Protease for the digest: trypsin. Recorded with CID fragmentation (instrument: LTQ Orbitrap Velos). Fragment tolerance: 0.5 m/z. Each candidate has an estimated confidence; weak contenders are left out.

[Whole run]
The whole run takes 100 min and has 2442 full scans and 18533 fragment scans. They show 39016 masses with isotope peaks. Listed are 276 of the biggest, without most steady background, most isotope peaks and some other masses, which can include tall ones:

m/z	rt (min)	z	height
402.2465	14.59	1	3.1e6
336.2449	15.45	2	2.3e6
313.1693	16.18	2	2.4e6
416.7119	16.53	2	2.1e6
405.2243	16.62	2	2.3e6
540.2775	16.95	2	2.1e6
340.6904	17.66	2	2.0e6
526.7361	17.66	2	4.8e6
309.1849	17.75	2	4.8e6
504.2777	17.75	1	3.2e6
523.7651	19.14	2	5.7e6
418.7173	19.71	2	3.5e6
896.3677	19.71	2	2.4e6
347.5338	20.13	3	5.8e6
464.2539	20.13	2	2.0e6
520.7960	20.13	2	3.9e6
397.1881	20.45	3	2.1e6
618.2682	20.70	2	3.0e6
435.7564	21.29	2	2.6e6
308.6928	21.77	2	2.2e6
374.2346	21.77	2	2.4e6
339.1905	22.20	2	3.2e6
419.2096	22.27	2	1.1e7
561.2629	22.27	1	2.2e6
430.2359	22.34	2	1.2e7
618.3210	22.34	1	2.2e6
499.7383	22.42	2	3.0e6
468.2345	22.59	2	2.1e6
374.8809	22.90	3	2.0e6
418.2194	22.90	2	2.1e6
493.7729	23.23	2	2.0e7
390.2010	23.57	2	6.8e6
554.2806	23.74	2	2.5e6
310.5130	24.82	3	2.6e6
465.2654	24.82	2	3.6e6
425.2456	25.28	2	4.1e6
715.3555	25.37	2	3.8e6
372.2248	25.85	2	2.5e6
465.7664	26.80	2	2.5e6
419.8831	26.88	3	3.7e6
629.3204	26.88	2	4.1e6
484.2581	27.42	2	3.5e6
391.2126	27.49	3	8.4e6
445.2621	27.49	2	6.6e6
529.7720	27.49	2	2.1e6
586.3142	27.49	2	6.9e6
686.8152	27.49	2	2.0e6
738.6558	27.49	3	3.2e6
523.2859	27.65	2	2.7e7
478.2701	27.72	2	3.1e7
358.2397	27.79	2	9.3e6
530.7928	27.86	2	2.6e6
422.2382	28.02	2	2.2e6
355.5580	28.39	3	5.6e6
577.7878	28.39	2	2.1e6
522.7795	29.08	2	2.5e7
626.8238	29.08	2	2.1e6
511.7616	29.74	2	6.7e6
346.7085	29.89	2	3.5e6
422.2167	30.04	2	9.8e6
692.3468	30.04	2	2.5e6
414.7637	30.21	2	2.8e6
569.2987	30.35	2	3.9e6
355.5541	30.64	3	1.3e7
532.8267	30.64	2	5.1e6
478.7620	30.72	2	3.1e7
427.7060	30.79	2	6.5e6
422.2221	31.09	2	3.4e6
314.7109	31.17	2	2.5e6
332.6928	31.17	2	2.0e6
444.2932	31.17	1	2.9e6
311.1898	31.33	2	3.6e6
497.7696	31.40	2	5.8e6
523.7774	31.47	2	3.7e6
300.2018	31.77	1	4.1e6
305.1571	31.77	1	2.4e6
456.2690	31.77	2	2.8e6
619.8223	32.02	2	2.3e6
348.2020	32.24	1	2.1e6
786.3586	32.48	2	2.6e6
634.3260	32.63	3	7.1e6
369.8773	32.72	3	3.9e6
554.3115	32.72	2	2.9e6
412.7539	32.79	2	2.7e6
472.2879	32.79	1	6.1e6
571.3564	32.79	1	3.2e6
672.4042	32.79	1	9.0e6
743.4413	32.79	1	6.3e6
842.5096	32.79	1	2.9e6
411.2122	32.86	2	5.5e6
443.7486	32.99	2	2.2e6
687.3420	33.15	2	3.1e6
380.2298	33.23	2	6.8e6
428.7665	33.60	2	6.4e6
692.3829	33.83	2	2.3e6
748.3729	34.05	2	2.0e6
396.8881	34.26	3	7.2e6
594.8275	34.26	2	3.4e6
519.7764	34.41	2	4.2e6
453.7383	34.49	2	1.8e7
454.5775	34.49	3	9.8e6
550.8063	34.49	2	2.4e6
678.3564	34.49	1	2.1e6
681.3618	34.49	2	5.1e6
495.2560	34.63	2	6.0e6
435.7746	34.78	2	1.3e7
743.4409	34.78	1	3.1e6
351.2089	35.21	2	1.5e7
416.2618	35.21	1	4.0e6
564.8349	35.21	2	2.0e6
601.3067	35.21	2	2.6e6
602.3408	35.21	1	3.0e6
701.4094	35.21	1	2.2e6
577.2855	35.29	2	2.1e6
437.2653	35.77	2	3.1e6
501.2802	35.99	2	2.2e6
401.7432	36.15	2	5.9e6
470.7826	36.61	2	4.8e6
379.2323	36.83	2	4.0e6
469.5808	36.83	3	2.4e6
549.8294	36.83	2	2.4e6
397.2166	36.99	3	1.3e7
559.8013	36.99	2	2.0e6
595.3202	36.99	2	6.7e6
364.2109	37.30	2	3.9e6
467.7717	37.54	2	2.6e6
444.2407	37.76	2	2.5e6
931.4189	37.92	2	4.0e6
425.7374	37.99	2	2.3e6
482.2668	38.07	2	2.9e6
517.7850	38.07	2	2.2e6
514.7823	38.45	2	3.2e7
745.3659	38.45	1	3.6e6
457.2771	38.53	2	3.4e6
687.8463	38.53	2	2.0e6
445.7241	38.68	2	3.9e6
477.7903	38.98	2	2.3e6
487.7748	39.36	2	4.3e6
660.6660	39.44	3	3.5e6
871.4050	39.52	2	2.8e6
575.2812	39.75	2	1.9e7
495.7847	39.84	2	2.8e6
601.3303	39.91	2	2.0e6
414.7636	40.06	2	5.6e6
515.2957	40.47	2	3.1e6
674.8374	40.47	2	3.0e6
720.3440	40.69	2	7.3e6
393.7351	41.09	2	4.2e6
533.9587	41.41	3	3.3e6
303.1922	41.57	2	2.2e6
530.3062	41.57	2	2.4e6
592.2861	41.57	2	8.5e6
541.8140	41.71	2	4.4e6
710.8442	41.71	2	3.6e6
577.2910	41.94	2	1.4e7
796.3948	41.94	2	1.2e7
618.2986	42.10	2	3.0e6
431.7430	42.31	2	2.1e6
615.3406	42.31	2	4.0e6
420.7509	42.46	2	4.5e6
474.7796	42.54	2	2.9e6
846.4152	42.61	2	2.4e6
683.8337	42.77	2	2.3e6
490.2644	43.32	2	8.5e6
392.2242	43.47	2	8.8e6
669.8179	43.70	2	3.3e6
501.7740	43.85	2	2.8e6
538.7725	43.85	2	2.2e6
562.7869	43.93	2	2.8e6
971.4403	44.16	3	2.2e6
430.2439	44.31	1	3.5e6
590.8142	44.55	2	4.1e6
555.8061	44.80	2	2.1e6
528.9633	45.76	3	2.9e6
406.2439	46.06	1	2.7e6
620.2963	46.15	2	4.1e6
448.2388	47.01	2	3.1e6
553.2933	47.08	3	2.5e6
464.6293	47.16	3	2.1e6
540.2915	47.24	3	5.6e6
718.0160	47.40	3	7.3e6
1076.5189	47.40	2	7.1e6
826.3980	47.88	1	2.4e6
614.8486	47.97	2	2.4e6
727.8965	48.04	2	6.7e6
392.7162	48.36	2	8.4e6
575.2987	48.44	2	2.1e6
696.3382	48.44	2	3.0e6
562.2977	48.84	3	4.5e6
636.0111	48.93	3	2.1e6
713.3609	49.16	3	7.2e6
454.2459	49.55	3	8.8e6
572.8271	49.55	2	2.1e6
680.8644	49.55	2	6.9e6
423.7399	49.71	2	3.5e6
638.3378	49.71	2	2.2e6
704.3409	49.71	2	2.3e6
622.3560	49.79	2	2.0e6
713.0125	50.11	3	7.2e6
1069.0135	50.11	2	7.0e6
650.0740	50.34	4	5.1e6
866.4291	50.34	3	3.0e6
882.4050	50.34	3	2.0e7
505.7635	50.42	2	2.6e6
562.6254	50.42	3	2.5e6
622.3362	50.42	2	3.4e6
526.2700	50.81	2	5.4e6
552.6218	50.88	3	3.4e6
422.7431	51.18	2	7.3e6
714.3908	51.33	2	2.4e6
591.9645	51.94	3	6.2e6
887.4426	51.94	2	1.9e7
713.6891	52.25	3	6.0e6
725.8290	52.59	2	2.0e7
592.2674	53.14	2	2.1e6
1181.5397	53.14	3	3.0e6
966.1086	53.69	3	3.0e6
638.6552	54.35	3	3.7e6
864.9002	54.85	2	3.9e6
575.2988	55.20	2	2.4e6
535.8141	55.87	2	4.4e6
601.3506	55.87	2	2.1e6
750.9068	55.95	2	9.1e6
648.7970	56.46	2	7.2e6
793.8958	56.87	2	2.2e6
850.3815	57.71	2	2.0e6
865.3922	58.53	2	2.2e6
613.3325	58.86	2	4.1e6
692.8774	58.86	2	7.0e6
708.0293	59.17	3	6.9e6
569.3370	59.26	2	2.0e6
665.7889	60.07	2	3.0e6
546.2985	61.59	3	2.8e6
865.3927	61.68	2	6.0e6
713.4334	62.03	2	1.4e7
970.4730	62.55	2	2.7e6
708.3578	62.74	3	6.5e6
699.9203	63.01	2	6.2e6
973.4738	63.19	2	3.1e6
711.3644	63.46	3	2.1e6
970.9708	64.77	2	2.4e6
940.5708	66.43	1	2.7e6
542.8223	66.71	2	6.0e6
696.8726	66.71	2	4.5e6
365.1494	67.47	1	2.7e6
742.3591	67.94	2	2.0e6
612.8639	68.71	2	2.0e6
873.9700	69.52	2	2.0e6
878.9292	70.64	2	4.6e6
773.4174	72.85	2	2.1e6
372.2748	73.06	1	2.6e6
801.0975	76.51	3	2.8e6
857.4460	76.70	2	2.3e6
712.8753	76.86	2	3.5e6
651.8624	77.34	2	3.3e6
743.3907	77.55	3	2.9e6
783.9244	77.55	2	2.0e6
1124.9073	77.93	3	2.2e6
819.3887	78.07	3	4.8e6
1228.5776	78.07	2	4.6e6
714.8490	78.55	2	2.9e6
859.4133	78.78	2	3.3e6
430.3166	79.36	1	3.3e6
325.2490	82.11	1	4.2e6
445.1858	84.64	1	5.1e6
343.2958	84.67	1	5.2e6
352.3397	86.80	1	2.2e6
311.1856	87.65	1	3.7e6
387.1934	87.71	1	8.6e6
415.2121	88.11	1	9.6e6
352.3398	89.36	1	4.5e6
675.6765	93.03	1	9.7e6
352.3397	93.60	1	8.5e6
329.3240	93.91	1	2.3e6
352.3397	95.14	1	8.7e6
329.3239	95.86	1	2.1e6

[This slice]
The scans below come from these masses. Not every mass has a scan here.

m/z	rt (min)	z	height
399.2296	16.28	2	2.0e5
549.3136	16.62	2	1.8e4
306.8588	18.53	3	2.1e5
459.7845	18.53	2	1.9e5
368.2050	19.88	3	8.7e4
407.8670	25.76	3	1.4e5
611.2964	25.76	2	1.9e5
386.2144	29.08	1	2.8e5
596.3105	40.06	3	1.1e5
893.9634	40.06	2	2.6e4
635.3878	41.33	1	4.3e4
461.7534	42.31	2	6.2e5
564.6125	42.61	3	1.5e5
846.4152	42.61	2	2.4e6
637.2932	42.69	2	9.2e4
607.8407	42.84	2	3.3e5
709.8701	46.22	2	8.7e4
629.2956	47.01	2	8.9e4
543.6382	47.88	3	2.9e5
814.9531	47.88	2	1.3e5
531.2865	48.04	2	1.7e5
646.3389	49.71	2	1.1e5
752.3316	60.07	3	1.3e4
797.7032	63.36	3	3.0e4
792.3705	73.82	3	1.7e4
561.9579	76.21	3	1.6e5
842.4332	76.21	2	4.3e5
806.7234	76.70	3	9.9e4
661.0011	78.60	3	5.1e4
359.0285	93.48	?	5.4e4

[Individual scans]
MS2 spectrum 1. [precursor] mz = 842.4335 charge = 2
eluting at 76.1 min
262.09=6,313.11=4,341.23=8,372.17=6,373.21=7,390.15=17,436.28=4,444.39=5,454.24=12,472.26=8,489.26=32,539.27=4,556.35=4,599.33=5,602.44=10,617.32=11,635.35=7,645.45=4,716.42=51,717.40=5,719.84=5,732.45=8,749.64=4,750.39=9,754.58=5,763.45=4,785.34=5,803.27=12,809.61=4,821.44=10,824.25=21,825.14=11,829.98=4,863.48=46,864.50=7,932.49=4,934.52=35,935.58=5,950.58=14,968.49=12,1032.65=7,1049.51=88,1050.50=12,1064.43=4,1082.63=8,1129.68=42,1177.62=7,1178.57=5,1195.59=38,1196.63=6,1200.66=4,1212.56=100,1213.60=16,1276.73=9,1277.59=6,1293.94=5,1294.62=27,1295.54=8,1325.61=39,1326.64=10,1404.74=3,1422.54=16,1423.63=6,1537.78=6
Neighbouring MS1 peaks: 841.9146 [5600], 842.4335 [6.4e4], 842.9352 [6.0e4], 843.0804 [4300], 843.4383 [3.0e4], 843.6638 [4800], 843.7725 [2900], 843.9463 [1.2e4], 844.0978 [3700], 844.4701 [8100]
Proposed sequence: ASSILYDAFNIVQDK
Confidence: 99%
Peak assignments: y10 = 1212.56 | y9 = 1049.51 | y6 = 716.42 | y7 = 863.48 | y11 = 1325.61 | b11 = 1195.59 | y8 = 934.52 | y4 = 489.26 | b12 = 1294.62 | y3 = 390.15 | y10 13C = 1213.60 | b9-H2O = 950.58 | y9 13C = 1050.50 | b9 = 968.49 | b5-H2O = 454.24 | b8-H2O = 803.27 | b6-H2O = 617.32 | y5 = 602.44 | y11 13C = 1326.64 | b8 = 821.44 | b12-H2O = 1276.73 | b7 = 750.39 | b12 13C = 1295.54 | b5 = 472.26 | b4-H2O = 341.23 | b10 = 1082.63 | b7-H2O = 732.45 | b6 = 635.35 | b11-H2O = 1177.62 | y7 13C = 864.50 | y3-NH3 = 373.21 | y2 = 262.09 | y3-H2O = 372.17 | b11 13C = 1196.63 | b14 = 1537.78 | a5 = 444.39 | y12++ = 719.84 | y8 13C = 935.58 | y6 13C = 717.40 | y13++ = 763.45 | b10-H2O = 1064.43 | b13-H2O = 1404.74

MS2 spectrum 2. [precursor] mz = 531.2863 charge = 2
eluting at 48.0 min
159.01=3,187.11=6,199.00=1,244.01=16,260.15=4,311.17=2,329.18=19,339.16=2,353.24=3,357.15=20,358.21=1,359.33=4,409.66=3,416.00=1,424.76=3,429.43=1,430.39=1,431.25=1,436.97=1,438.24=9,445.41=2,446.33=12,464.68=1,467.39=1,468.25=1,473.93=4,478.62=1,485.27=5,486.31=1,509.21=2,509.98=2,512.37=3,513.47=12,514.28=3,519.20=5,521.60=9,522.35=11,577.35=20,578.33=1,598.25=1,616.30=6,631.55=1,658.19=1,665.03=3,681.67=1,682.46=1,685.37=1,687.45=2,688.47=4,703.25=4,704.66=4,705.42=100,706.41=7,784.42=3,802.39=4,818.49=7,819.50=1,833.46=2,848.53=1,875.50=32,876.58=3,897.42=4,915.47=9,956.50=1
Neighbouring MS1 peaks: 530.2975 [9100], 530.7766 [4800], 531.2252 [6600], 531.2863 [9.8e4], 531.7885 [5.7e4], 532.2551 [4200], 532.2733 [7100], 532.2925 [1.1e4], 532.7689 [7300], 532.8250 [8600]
Proposed sequence: DAGIQMSVIK
Confidence: 99%
Peak assignments: y6 = 705.42 | y8 = 875.50 | y5 = 577.35 | b4 = 357.15 | a4 = 329.18 | b3 = 244.01 | y4 = 446.33 | prec-H2O++ = 522.35 | y8++ = 438.24 | b9 = 915.47 | y7 = 818.49 | y6 13C = 706.41 | b6 = 616.30 | b2 = 187.11 | b5 = 485.27 | y2 = 260.15 | y3 = 359.33 | b8 = 802.39 | b9-H2O = 897.42 | y9++ = 473.93 | y6-NH3 = 688.47 | b7 = 703.25 | b8-H2O = 784.42 | a2 = 159.01 | y6++ = 353.24 | y7++ = 409.66 | y8 13C = 876.58 | y5 13C = 578.33 | y7 13C = 819.50 | b4 13C = 358.21 | b5 13C = 486.31

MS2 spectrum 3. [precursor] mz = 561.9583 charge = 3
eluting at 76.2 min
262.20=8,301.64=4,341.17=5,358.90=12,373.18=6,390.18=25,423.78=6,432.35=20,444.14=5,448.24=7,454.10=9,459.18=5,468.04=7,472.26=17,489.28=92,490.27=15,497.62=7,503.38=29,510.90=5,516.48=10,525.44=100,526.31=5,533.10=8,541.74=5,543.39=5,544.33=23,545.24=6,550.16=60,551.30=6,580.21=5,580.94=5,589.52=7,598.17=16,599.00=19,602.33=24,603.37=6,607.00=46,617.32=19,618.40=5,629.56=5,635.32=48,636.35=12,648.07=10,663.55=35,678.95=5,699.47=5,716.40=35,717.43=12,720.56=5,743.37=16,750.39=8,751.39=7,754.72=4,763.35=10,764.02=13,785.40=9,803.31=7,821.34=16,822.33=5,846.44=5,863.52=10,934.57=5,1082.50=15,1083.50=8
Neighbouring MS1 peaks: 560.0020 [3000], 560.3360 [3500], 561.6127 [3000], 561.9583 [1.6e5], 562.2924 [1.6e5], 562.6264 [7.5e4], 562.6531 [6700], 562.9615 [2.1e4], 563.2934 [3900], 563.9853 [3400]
The same neutral mass as scan 1, at another charge and at about the same time. Shared peaks include scan 1's y2, y3, y4, y5, y6, y7, y8 and y13++.
Proposed sequence: ASSILYDAFNIVQDK
Confidence: 99%
Peak assignments: y9++ = 525.44 | y4 = 489.28 | b6 = 635.32 | y10++ = 607.00 | y11++ = 663.55 | y6 = 716.40 | y3 = 390.18 | y5 = 602.33 | y7++ = 432.35 | b6-H2O = 617.32 | b5 = 472.26 | b8 = 821.34 | y4 13C = 490.27 | b10 = 1082.50 | y6++ = 358.90 | b6 13C = 636.35 | y6 13C = 717.43 | y9-H2O++ = 516.48 | b12++ = 648.07 | y7 = 863.52 | y13++ = 763.35 | b10 13C = 1083.50 | y2 = 262.20 | b7 = 750.39 | y5 13C = 603.37 | y3-NH3 = 373.18 | b8 13C = 822.33 | b6-H2O 13C = 618.40 | y8 = 934.57 | y7-NH3 = 846.44 | b10++ = 541.74 | b4-H2O = 341.17 | y5++ = 301.64

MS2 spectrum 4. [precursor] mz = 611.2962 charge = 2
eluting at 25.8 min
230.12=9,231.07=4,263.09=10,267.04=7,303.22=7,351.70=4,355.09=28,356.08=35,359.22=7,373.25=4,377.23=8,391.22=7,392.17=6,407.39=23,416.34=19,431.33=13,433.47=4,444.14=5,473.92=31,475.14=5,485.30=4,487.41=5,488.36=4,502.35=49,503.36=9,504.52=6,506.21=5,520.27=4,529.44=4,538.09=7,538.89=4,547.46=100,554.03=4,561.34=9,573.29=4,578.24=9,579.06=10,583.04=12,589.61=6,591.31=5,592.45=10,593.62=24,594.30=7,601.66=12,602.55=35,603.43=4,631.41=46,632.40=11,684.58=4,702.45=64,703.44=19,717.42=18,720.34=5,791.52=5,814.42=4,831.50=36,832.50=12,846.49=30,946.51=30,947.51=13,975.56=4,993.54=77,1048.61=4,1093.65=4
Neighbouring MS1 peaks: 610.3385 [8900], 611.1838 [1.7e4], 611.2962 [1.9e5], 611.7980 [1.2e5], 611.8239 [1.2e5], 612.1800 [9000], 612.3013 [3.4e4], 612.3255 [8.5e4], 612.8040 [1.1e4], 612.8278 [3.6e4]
Proposed sequence: GAFDEAEAQKR
Confidence: 99%
Peak assignments: y9++ = 547.46 | y6 = 702.45 | y4 = 502.35 | y5 = 631.41 | y7 = 831.50 | prec-H2O++ = 602.55 | y8++ = 473.92 | y8 = 946.51 | y7-H2O++ = 407.39 | y6 13C = 703.44 | y7++ = 416.34 | y8 13C = 947.51 | y3 = 431.33 | y10++ = 583.04 | y7 13C = 832.50 | y5 13C = 632.40 | y4 13C = 503.36 | b4 = 391.22 | y2 = 303.22 | b7 = 720.34 | b6 = 591.31 | b4-H2O = 373.25 | b5 = 520.27 | y7-NH3 = 814.42 | y9 = 1093.65 | y6++ = 351.70 | b6-H2O = 573.29 | y4-NH3 = 485.30

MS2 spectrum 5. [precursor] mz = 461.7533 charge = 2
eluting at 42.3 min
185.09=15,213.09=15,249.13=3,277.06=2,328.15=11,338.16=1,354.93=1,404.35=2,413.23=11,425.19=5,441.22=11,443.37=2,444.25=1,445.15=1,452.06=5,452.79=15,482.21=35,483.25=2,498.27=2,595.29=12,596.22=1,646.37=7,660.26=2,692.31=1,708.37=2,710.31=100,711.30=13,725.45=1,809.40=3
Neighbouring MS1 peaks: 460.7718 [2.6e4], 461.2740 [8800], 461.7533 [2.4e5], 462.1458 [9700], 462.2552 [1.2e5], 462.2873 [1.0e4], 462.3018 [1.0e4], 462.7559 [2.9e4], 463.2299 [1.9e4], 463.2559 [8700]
Proposed sequence: LVDIGSYR
Confidence: 99%
Peak assignments: y6 = 710.31 | y4 = 482.21 | b2 = 213.09 | a2 = 185.09 | prec-H2O++ = 452.79 | y6 13C = 711.30 | y5 = 595.29 | b3 = 328.15 | a4 = 413.23 | b4 = 441.22 | y3 = 425.19 | y7 = 809.40 | y4 13C = 483.25 | b5 = 498.27 | y6-H2O = 692.31 | y5 13C = 596.22 | y2 = 338.16

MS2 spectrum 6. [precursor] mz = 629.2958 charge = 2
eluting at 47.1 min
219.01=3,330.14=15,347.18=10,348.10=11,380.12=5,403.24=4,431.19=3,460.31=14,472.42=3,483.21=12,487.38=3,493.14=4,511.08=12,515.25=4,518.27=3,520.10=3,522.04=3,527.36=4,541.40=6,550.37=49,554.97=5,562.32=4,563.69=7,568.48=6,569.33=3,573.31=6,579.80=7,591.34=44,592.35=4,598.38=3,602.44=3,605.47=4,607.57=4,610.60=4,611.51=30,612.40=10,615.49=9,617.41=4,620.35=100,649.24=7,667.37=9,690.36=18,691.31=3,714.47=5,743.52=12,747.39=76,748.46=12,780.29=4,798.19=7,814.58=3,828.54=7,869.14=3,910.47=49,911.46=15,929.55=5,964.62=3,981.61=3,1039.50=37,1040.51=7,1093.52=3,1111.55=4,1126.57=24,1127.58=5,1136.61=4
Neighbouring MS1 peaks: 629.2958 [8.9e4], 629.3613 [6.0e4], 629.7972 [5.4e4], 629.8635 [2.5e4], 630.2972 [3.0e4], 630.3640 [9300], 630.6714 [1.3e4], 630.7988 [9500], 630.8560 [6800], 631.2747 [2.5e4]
Proposed sequence: MSEYGVMLAEK
Confidence: 99%
Peak assignments: prec-H2O++ = 620.35 | y7 = 747.39 | y8 = 910.47 | y5 = 591.34 | y9 = 1039.50 | y10 = 1126.57 | y6 = 690.36 | b3-H2O or y3-NH3 = 330.14 | y4 = 460.31 | y7 13C = 748.46 | b4 = 511.08 | a4 = 483.21 | b3 = 348.10 | y3 = 347.18 | b6 = 667.37 | y9 13C = 1040.51 | b6-H2O = 649.24 | b7 = 798.19 | y5-H2O = 573.31 | y10 13C = 1127.58 | b4-H2O = 493.14 | b7-H2O = 780.29 | y5 13C = 592.35 | b10 = 1111.55 | b10-H2O = 1093.52 | b2 = 219.01 | y6 13C = 691.31

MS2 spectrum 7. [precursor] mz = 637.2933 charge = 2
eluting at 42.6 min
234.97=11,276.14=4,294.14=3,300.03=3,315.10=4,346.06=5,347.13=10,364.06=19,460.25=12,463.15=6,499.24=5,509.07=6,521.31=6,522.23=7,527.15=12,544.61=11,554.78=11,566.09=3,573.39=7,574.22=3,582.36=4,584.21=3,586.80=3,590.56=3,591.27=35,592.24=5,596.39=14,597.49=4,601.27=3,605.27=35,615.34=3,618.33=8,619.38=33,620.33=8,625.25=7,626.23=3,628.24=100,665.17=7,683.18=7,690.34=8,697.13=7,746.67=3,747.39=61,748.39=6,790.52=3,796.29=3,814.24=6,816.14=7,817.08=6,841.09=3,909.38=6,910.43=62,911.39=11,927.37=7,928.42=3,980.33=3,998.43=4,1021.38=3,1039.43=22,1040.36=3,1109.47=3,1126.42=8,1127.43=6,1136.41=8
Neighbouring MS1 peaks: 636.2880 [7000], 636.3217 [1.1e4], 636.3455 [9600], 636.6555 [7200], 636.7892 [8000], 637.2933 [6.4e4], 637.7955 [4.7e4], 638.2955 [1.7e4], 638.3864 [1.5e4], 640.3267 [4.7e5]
Relative to scan 6, the neutral mass is about 16.00 Da heavier. The peaks in common include scan 6's y3, y4, y5, y6, y7, y8, y9 and y10. Shifted by that mass: that scan's b2 to 234.97, b3 to 364.06, b4 to 527.15, b6 to 683.18, b7 to 814.24.
Proposed sequence: M[Oxidation]SEYGVMLAEK
Confidence: 99%
Peak assignments: prec-H2O++ = 628.24 | y8 = 910.43 | y7 = 747.39 | y5 = 591.27 | y9 = 1039.43 | b3 = 364.06 | b4 = 527.15 | y4 = 460.25 | y10-H2O++ = 554.78 | b2 = 234.97 | y8 13C = 911.39 | y3 = 347.13 | y6 = 690.34 | y10 = 1126.42 | b6-H2O = 665.17 | b6 = 683.18 | b8 = 927.37 | b4-H2O = 509.07 | b10 = 1127.43 | y7 13C = 748.39 | b8-H2O = 909.38 | b7 = 814.24 | b3-H2O = 346.06 | y5 13C = 592.24 | b9 = 998.43 | y2 = 276.14 | y9 13C = 1040.36 | b7-H2O = 796.29 | b5 = 584.21 | y9-H2O = 1021.38 | b9-H2O = 980.33 | b8 13C = 928.42 | b5-H2O = 566.09

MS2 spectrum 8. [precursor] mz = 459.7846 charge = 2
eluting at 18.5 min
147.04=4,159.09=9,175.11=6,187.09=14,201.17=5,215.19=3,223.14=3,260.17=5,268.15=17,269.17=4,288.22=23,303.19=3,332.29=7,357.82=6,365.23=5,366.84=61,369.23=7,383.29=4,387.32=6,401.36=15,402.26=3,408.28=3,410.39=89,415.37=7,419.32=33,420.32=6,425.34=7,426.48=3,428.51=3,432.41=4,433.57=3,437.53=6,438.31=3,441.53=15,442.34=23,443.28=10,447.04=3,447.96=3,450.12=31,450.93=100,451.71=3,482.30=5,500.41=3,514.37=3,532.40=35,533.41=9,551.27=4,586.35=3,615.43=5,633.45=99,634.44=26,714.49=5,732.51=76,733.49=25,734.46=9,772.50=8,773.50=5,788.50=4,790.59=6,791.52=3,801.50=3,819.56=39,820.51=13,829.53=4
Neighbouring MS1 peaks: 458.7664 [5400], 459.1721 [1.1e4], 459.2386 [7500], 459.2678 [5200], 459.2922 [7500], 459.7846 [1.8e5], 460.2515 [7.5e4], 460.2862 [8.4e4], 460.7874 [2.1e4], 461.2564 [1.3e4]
Proposed sequence: VSVTLSGKK
Confidence: 99%
Peak assignments: prec-H2O++ = 450.93 | y6 = 633.45 | y8++ = 410.39 | y7 = 732.51 | y7++ = 366.84 | y8 = 819.56 | y5 = 532.40 | y4 = 419.32 | y6 13C = 634.44 | y7 13C = 733.49 | b3-H2O = 268.15 | y4-H2O or y8-H2O++ = 401.36 | b2 = 187.09 | y8 13C = 820.51 | a2 = 159.09 | y5 13C = 533.41 | b8 = 772.50 | y3 = 332.29 | b4-H2O = 369.23 | b4 = 387.32 | y4 13C = 420.32 | y6-H2O = 615.43 | b5-H2O = 482.30 | y7-H2O = 714.49 | b8 13C = 773.50 | y8-H2O = 801.50 | b5 = 500.41 | y5-H2O = 514.37

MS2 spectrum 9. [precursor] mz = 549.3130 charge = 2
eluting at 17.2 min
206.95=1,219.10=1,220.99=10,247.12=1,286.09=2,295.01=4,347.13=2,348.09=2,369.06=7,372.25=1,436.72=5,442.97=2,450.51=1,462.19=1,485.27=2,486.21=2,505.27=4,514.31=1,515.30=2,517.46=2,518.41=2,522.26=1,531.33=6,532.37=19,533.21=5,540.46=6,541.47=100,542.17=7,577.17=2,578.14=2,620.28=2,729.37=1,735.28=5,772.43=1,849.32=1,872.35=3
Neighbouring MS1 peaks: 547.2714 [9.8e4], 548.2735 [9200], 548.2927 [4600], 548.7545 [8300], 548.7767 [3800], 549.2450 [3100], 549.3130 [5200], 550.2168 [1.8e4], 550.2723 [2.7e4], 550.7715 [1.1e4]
Proposed sequence: unknown

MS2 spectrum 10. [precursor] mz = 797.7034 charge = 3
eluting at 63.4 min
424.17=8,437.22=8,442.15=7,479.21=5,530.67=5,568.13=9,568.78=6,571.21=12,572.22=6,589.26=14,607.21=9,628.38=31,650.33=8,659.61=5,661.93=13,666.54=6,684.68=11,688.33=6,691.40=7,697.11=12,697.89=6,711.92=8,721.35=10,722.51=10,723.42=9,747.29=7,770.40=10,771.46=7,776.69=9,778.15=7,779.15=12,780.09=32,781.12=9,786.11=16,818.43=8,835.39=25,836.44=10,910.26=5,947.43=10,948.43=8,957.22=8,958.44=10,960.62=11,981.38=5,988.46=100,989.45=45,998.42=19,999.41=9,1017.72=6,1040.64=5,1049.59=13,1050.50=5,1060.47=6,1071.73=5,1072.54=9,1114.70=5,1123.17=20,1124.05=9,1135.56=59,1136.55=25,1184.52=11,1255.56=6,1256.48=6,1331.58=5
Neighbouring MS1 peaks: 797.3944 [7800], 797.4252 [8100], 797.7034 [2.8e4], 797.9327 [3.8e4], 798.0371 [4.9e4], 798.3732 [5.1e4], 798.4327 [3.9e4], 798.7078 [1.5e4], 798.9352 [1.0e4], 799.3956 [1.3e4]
Proposed sequence: TM[Oxidation]ADKLAAEIM[Oxidation]DAYNNQGGAFK
Confidence: 99%
Peak assignments: y8 = 835.39 | b21++ = 1123.17 | y9 = 998.42 | y6-H2O = 589.26 | b20++ = 1049.59 | b12++ = 661.93 | b13++ = 697.11 | y11 = 1184.52 | b9 = 947.43 | y7 = 721.35 | y8 13C = 836.44 | y9 13C = 999.41 | y6 = 607.21 | b17++ = 957.22 | b8 = 818.43 | b7 = 747.29 | b10 = 1060.47 | b13-H2O++ = 688.33 | y12++ = 666.54 | y5 = 479.21 | b20-H2O++ = 1040.64 | y9-NH3 = 981.38 | b10++ = 530.67 | y12 = 1331.58

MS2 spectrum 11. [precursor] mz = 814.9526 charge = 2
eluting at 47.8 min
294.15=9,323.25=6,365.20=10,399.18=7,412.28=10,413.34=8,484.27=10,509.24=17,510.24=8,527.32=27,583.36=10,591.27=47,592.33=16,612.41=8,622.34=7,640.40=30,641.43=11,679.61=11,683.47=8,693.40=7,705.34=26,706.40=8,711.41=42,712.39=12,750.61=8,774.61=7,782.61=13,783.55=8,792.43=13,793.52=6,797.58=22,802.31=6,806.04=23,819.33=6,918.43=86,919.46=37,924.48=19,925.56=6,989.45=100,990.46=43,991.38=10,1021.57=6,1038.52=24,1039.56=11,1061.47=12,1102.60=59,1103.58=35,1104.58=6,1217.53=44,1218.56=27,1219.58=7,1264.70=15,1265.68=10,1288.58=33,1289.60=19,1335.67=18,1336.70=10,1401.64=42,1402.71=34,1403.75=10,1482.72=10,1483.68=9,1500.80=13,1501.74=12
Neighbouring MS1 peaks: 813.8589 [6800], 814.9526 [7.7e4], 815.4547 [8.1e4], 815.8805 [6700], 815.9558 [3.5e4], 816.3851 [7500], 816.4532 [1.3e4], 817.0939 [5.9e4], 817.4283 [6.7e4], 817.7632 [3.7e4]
Proposed sequence: KVLADLAVNNPEAFK
Confidence: 99%
Peak assignments: y9 = 989.45 | y8 = 918.43 | y10 = 1102.60 | y5 = 591.27 | y11 = 1217.53 | y9 13C = 990.46 | y13 = 1401.64 | b7 = 711.41 | y8 13C = 919.46 | y10 13C = 1103.58 | y13 13C = 1402.71 | y12 = 1288.58 | b6 = 640.40 | b5 = 527.32 | y11 13C = 1218.56 | y6 = 705.34 | b10 = 1038.52 | prec-H2O++ = 806.04 | y12 13C = 1289.60 | b9 = 924.48 | b13 = 1335.67 | b5-H2O = 509.24 | y5 13C = 592.33 | b12 = 1264.70 | b8-H2O = 792.43 | y14 = 1500.80 | b7 13C = 712.39 | y14 13C = 1501.74 | b6 13C = 641.43 | b10 13C = 1039.56 | b12 13C = 1265.68 | y3 = 365.20 | b13 13C = 1336.70 | b14 = 1482.72 | b4 = 412.28 | y2 = 294.15 | b14 13C = 1483.68 | y6 13C = 706.40 | a6 = 612.41 | b7-H2O = 693.40 | b6-H2O = 622.34 | b10-NH3 = 1021.57 | b9 13C = 925.56 | y7-NH3 = 802.31 | b3-H2O = 323.25 | y7 = 819.33

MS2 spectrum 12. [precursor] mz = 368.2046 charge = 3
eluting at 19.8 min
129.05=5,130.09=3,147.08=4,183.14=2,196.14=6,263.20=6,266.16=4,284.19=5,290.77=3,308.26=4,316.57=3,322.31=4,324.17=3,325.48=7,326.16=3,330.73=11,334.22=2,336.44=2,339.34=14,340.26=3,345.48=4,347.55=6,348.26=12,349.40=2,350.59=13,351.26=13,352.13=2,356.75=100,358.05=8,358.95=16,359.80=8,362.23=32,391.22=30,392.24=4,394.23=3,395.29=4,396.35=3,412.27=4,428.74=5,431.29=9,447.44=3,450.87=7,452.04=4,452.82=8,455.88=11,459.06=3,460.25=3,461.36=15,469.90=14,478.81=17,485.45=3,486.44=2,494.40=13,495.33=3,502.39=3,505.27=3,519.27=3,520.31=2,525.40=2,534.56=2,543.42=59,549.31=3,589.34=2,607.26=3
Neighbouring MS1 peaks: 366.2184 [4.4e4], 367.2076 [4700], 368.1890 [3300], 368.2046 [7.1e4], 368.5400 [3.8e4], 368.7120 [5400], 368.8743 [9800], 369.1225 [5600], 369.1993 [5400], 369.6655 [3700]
Proposed sequence: QIKNNNPFK
Confidence: 80%
Next best: none of these (20%)
Peak assignments: b6++ = 356.75 | prec-H2O+++ = 362.23 | y3 = 391.22 | b8++ = 478.81 | b8-H2O++ = 469.90 | y7++ = 431.29 | y1 = 147.08 | y3 13C = 392.24 | y4 = 505.27

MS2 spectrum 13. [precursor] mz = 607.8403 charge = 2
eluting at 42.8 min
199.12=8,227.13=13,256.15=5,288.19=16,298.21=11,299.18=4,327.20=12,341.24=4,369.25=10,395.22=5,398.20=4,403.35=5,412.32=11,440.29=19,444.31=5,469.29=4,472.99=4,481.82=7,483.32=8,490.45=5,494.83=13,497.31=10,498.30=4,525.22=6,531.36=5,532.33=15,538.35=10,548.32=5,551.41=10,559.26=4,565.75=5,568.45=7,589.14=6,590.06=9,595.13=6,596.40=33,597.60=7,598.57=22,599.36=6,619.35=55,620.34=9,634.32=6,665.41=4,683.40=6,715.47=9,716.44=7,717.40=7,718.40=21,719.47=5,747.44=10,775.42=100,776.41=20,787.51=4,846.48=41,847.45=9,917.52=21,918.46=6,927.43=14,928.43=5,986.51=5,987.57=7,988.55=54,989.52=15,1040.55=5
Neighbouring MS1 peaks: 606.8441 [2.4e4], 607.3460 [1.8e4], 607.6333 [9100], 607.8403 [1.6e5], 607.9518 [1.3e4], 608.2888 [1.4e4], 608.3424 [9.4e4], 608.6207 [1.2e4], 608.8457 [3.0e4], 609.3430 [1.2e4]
Proposed sequence: ILAAAGVSEDIR
Confidence: 99%
Peak assignments: y7 = 775.42 | y5 = 619.35 | y10 = 988.55 | y8 = 846.48 | b7 = 596.40 | y6 = 718.40 | y9 = 917.52 | y7 13C = 776.41 | b5 = 440.29 | y2 = 288.19 | y4 = 532.33 | y10 13C = 989.52 | b10 = 927.43 | b2 = 227.13 | y10++ = 494.83 | a5 = 412.32 | b3 = 298.21 | b6 = 497.31 | y11++ = 551.41 | b4 = 369.25 | y5 13C = 620.34 | y8 13C = 847.45 | a2 = 199.12 | a7 = 568.45 | b7 13C = 597.60 | y9 13C = 918.46 | b8 = 683.40 | y3 = 403.35 | b11 = 1040.55 | y6 13C = 719.47 | b10 13C = 928.43 | a4 = 341.24 | a6 = 469.29 | b8-H2O = 665.41 | b6 13C = 498.30

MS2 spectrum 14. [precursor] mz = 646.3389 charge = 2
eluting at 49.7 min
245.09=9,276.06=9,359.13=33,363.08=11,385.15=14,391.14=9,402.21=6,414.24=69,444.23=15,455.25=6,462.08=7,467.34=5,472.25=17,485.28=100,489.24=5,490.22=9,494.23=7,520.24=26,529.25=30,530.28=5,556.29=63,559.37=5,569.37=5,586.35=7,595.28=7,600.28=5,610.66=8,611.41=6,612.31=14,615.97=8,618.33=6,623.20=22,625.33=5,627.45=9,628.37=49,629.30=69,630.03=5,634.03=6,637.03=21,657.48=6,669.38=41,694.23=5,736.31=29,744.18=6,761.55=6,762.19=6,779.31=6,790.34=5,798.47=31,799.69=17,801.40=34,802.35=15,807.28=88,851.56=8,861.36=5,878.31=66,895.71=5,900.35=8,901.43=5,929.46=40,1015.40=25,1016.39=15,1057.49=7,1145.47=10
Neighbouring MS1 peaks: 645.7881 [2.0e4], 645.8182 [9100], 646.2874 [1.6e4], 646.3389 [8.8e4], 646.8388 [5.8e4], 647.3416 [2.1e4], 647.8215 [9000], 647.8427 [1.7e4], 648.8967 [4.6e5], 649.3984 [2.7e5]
Proposed sequence: AYQMEIAAPGLK
Confidence: 99%
Peak assignments: y5 = 485.28 | b7 = 807.28 | y4 = 414.24 | b8 = 878.31 | y6 = 556.29 | y7 = 669.38 | y9 = 929.46 | y8 = 798.47 | y10++ = 529.25 | b6 = 736.31 | y10-H2O++ = 520.24 | b10-NH3 = 1015.40 | b5 = 623.20 | b10-NH3 13C = 1016.39 | b3 = 363.08 | b11 = 1145.47 | y10 = 1057.49 | b4 = 494.23 | a5 = 595.28 | a7 = 779.31 | b7-NH3 = 790.34 | y5-H2O = 467.34 | b8-NH3 = 861.36

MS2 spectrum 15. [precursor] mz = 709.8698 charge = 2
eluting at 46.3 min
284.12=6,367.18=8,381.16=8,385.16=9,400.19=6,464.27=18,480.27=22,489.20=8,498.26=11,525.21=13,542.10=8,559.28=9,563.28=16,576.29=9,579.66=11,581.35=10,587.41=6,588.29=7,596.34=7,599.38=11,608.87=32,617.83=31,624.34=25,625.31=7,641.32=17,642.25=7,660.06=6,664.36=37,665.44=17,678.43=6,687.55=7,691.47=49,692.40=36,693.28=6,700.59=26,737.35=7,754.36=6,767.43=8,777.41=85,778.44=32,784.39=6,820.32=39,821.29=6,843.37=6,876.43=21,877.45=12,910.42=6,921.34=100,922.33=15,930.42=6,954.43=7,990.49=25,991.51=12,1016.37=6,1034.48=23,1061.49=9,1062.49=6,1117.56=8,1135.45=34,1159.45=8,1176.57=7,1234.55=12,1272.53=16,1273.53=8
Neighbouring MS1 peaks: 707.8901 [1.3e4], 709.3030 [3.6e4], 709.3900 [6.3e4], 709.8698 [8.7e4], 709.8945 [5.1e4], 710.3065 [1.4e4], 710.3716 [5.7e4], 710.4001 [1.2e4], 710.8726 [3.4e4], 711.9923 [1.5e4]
Proposed sequence: AIVTLTEDSNDIK
Confidence: 99%
Peak assignments: y8 = 921.34 | y6 = 691.47 | y7 = 820.32 | y10 = 1135.45 | y11-H2O++ = 608.87 | y11++ = 617.83 | y9 = 1034.48 | b5-H2O = 480.27 | b12 = 1272.53 | y8 13C = 922.33 | y11 = 1234.55 | b6 = 599.38 | b5 = 498.26 | b6-H2O = 581.35 | y5-NH3 or y10-H2O++ = 559.28 | y5 = 576.29 | b4 = 385.16 | b4-H2O = 367.18 | b11 = 1159.45 | y4 = 489.20 | b12 13C = 1273.53 | y10-H2O = 1117.56 | y9-H2O = 1016.37 | b8 = 843.37 | y7 13C = 821.29 | b9 = 930.42 | b3 = 284.12

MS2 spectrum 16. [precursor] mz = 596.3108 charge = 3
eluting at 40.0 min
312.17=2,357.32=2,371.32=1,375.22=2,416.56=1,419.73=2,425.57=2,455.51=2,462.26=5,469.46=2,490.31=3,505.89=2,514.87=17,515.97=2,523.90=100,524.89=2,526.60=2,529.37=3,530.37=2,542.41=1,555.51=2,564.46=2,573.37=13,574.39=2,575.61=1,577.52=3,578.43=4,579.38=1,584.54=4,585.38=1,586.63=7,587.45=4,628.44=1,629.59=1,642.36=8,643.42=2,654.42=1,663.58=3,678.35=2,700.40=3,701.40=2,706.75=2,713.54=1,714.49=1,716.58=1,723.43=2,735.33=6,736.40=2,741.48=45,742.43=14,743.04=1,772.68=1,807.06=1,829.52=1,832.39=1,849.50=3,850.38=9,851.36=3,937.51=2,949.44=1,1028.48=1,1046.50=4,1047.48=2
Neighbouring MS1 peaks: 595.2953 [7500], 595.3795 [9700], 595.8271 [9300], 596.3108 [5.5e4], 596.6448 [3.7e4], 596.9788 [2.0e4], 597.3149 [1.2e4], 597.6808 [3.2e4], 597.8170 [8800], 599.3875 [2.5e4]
Proposed sequence: AKESILVPVDGSESAER
Confidence: 99%
Peak assignments: y10++ = 523.90 | b7 = 741.48 | y10-H2O++ = 514.87 | y11++ or y5-H2O = 573.37 | y8 = 850.38 | b6 = 642.36 | y7 = 735.33 | y4 = 462.26 | y10 = 1046.50 | b13++ = 663.58 | b5 = 529.37 | y16-H2O++ = 849.50 | y8 13C = 851.36 | b11++ = 555.51 | b7-H2O = 723.43 | y6 = 678.35 | b3-NH3 = 312.17 | y10 13C = 1047.48 | b6 13C = 643.42 | y7 13C = 736.40

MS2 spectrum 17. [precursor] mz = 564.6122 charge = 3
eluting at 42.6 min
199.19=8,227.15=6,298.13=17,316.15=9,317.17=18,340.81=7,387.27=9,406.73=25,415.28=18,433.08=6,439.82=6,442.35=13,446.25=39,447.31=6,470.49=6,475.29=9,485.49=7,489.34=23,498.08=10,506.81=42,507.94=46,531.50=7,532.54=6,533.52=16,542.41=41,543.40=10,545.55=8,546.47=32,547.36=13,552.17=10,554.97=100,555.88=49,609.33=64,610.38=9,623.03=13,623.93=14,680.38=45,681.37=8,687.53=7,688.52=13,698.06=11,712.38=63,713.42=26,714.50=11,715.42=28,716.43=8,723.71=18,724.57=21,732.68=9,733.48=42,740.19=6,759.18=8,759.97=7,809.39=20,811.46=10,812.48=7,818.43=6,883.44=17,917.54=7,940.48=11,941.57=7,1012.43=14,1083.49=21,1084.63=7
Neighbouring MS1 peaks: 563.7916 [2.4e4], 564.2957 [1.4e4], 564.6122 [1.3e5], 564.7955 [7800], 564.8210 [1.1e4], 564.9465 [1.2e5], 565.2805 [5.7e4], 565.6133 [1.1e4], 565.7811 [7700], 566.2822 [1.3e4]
Proposed sequence: IIATSNDPAEAYEAAR
Confidence: 99%
Peak assignments: y5 = 609.33 | y6 = 680.38 | b10++ = 506.81 | y14++ = 733.48 | b11++ = 542.41 | y4 = 446.25 | y10++ = 546.47 | b7 = 715.42 | b8++ = 406.73 | y9++ = 489.34 | b11 = 1083.49 | y7 = 809.39 | y3 = 317.17 | b14++ = 723.71 | b3 = 298.13 | b9 = 883.44 | b10 = 1012.43 | b12++ = 623.93 | b13++ = 688.52 | b9++ = 442.35 | y13++ = 698.06 | y5 13C = 610.38 | y6 13C = 681.37 | b7 13C = 716.43 | a2 = 199.19 | y6++ = 340.81 | b11 13C = 1084.63 | b2 = 227.15 | y4 13C = 447.31

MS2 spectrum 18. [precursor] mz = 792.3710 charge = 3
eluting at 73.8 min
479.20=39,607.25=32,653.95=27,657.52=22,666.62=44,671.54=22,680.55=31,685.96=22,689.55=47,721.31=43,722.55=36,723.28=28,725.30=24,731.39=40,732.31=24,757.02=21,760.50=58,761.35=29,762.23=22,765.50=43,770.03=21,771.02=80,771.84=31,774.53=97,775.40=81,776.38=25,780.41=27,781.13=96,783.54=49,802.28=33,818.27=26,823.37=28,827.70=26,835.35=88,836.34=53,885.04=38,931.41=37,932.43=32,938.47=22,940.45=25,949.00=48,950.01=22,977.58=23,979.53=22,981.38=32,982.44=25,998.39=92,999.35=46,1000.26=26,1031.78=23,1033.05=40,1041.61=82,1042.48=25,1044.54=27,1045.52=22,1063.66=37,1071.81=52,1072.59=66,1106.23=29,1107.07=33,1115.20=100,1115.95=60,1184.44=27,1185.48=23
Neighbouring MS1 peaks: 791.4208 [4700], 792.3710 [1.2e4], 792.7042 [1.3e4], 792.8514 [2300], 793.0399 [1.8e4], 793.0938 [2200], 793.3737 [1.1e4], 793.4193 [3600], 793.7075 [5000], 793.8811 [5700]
Compared with scan 10, the neutral mass is about 16.00 Da lighter. The peaks in common include scan 10's y5, y6, y7, y8, y9, y11 and y12++. Shifted by that mass, divided by the ion's charge: scan 10's b7 to 731.39, b8 to 802.28, b9 to 931.41, b10 to 1044.54, b12++ to 653.95.
Proposed sequence: TMADKLAAEIM[Oxidation]DAYNNQGGAFK
Confidence: 99%
Peak assignments: b21++ = 1115.20 | y9 = 998.39 | y8 = 835.35 | b20++ = 1041.61 | b14++ = 771.02 | y8 13C = 836.34 | b17++ = 949.00 | b13++ = 689.55 | y9 13C = 999.35 | y12++ = 666.62 | y7 = 721.31 | b7 = 731.39 | y5 = 479.20 | b16++ = 885.04 | b9 = 931.41 | b8 = 802.28 | y6 = 607.25 | y15++ = 823.37 | y13++ = 723.28 | y11 = 1184.44 | b10 = 1044.54 | b12++ = 653.95 | b15++ = 827.70 | b7 13C = 732.31 | y11 13C = 1185.48 | b18++ = 977.58 | b10 13C = 1045.52

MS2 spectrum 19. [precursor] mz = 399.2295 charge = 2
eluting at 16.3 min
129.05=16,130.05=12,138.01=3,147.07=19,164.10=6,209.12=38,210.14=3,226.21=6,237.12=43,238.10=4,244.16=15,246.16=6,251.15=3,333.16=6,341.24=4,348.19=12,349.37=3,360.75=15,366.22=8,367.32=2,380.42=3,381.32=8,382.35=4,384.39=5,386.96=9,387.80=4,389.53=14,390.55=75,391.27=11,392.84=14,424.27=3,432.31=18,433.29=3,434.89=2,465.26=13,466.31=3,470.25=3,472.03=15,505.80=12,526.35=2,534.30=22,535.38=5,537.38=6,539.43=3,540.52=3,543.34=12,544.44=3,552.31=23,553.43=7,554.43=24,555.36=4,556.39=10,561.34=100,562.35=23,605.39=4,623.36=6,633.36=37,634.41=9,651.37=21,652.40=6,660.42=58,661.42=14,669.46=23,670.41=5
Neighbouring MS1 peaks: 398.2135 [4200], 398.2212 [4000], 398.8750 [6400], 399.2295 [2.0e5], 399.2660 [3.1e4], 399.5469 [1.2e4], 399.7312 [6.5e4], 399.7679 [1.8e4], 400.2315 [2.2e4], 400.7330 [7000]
Proposed sequence: HVEVSVK
Confidence: 99%
Peak assignments: y5 = 561.34 | prec-H2O++ = 390.55 | y6 = 660.42 | b2 = 237.12 | a2 = 209.12 | b6-H2O = 633.36 | b5 = 552.31 | y5 13C = 562.35 | b5-H2O = 534.30 | b6 = 651.37 | y1 = 147.07 | y4 = 432.31 | y1-H2O = 129.05 | y6 13C = 661.42 | b4 = 465.26 | b3-H2O = 348.19 | y5-H2O = 543.34 | b6-H2O 13C = 634.41 | b3 = 366.22 | b5 13C = 553.43 | y2 = 246.16 | a6 = 623.36 | b6 13C = 652.40 | y3 = 333.16 | b5-H2O 13C = 535.38 | y4 13C = 433.29 | b4 13C = 466.31 | y5-H2O 13C = 544.44 | b3 13C = 367.32

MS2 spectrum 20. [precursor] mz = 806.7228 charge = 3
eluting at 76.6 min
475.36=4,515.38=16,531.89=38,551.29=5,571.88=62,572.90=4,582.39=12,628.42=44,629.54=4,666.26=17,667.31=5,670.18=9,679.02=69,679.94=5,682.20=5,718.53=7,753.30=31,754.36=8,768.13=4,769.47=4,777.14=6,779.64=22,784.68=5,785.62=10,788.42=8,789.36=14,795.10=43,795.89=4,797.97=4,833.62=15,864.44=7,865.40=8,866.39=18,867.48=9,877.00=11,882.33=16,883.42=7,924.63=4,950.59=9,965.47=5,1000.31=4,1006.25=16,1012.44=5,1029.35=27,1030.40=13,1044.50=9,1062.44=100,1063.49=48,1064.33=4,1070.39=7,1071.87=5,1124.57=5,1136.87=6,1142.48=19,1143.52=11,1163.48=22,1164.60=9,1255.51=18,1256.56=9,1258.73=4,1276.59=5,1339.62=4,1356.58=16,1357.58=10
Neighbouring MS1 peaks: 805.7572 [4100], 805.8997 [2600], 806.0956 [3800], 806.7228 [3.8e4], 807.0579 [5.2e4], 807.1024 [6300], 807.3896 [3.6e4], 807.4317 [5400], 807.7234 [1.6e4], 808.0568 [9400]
Proposed sequence: M[Oxidation]NQYETVFILTPVLSDEQM[Oxidation]K
Confidence: 99%
Peak assignments: y9 = 1062.44 | b11++ = 679.02 | b9++ = 571.88 | y9 13C = 1063.49 | b10++ = 628.42 | y9++ = 531.89 | y6 = 753.30 | b8 = 1029.35 | y10 = 1163.48 | b9 = 1142.48 | b10 = 1255.51 | y7 = 866.39 | y5 = 666.26 | b8++ = 515.38 | b11 = 1356.58 | b7 = 882.33 | b14++ = 833.62 | b8 13C = 1030.40 | y10++ = 582.39 | b9 13C = 1143.52 | b15++ = 877.00 | b11 13C = 1357.58 | y9-H2O = 1044.50 | y10 13C = 1164.60 | y7 13C = 867.48 | b10 13C = 1256.56 | y6 13C = 754.36 | b7 13C = 883.42 | b5 = 682.20 | y5 13C = 667.31 | y8 = 965.47 | b8-NH3 = 1012.44 | y4 = 551.29 | y11 = 1276.59 | b11-NH3 = 1339.62

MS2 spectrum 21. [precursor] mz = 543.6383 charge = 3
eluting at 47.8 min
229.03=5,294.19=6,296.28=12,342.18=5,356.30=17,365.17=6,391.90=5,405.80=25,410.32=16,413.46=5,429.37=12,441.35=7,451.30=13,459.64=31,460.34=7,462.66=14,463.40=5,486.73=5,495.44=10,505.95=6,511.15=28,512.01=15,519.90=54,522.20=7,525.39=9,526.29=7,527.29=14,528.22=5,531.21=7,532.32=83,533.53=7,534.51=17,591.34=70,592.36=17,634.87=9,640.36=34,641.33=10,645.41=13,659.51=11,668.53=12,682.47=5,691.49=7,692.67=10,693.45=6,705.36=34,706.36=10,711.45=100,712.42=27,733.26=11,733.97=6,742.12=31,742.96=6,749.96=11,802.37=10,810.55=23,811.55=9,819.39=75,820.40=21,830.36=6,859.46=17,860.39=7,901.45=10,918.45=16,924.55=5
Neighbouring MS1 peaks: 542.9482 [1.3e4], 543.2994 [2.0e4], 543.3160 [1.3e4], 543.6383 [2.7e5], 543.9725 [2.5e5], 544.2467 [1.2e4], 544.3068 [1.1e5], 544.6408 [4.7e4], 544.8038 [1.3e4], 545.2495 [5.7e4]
Same neutral mass as scan 11, in a different charge state and at about the same time. The peaks in common include that scan's b7, b9, y2, y3, y5, y6, y7 and y8.
Proposed sequence: KVLADLAVNNPEAFK
Confidence: 99%
Peak assignments: b7 = 711.45 | y7 = 819.39 | y5 = 591.34 | b10++ = 519.90 | b6 = 640.36 | y6 = 705.36 | y8++ = 459.64 | b14++ = 742.12 | b7 13C = 712.42 | b8++ = 405.80 | b8 = 810.55 | y7 13C = 820.40 | b7++ = 356.30 | y5 13C = 592.36 | y7++ = 410.32 | y8 = 918.45 | b9++ = 462.66 | b5 = 527.29 | b13++ = 668.53 | y5++ = 296.28 | b13-H2O++ = 659.51 | y7-NH3 = 802.37 | y9++ = 495.44 | y8-NH3 = 901.45 | y6 13C = 706.36 | b6 13C = 641.33 | b8 13C = 811.55 | y2 = 294.19 | y3 = 365.17 | b9 = 924.55 | b5 13C = 528.22

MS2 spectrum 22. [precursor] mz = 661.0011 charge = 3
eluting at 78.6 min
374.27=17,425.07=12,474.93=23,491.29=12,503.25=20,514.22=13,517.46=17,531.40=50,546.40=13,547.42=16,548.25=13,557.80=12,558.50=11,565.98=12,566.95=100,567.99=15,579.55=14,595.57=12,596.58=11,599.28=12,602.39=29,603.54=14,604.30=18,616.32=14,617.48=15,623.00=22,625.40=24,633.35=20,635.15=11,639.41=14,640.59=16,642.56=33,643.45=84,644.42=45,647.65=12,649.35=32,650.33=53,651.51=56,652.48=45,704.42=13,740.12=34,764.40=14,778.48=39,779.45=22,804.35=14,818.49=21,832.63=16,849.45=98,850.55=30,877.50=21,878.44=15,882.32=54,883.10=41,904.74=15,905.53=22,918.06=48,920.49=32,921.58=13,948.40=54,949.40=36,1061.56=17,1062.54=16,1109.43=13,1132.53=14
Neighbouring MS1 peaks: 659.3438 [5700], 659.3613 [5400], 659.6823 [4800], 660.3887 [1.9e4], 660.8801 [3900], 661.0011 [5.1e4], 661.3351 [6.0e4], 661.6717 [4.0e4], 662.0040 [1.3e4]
Proposed sequence: unassigned

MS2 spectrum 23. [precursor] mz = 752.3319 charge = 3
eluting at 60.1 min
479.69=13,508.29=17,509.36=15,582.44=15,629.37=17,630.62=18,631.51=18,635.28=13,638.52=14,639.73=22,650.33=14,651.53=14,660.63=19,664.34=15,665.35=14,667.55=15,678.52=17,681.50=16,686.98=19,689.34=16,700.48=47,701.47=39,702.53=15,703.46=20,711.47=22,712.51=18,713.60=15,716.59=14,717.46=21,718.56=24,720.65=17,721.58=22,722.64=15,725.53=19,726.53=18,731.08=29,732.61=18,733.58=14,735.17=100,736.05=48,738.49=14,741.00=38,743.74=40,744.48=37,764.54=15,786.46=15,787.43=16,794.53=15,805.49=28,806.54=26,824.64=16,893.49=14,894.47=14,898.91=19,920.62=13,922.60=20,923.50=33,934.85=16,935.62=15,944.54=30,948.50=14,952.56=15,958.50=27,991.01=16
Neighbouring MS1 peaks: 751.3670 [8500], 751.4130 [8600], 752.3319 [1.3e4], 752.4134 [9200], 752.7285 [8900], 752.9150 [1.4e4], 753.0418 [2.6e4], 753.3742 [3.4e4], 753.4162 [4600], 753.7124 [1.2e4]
Proposed sequence: unassigned

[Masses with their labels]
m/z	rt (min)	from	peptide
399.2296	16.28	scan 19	HVEVSVK
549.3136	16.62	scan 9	unlabelled
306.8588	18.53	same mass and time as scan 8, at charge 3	VSVTLSGKK
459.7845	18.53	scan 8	VSVTLSGKK
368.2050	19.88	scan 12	QIKNNNPFK (uncertain)
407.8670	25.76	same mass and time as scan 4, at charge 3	GAFDEAEAQKR
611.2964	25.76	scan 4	GAFDEAEAQKR
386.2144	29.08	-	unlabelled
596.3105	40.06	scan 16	AKESILVPVDGSESAER
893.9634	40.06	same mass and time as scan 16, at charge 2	AKESILVPVDGSESAER
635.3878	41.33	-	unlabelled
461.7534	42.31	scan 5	LVDIGSYR
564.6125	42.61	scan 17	IIATSNDPAEAYEAAR
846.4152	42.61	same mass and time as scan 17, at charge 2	IIATSNDPAEAYEAAR
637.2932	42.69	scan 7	M[Oxidation]SEYGVMLAEK
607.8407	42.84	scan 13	ILAAAGVSEDIR
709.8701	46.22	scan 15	AIVTLTEDSNDIK
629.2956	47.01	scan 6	MSEYGVMLAEK
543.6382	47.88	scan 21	KVLADLAVNNPEAFK
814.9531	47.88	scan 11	KVLADLAVNNPEAFK
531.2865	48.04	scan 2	DAGIQMSVIK
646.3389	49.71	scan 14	AYQMEIAAPGLK
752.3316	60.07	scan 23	unlabelled
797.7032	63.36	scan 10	TM[Oxidation]ADKLAAEIM[Oxidation]DAYNNQGGAFK
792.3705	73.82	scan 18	TMADKLAAEIM[Oxidation]DAYNNQGGAFK
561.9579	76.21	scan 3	ASSILYDAFNIVQDK
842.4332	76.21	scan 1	ASSILYDAFNIVQDK
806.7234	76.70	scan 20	M[Oxidation]NQYETVFILTPVLSDEQM[Oxidation]K
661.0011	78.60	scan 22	unlabelled
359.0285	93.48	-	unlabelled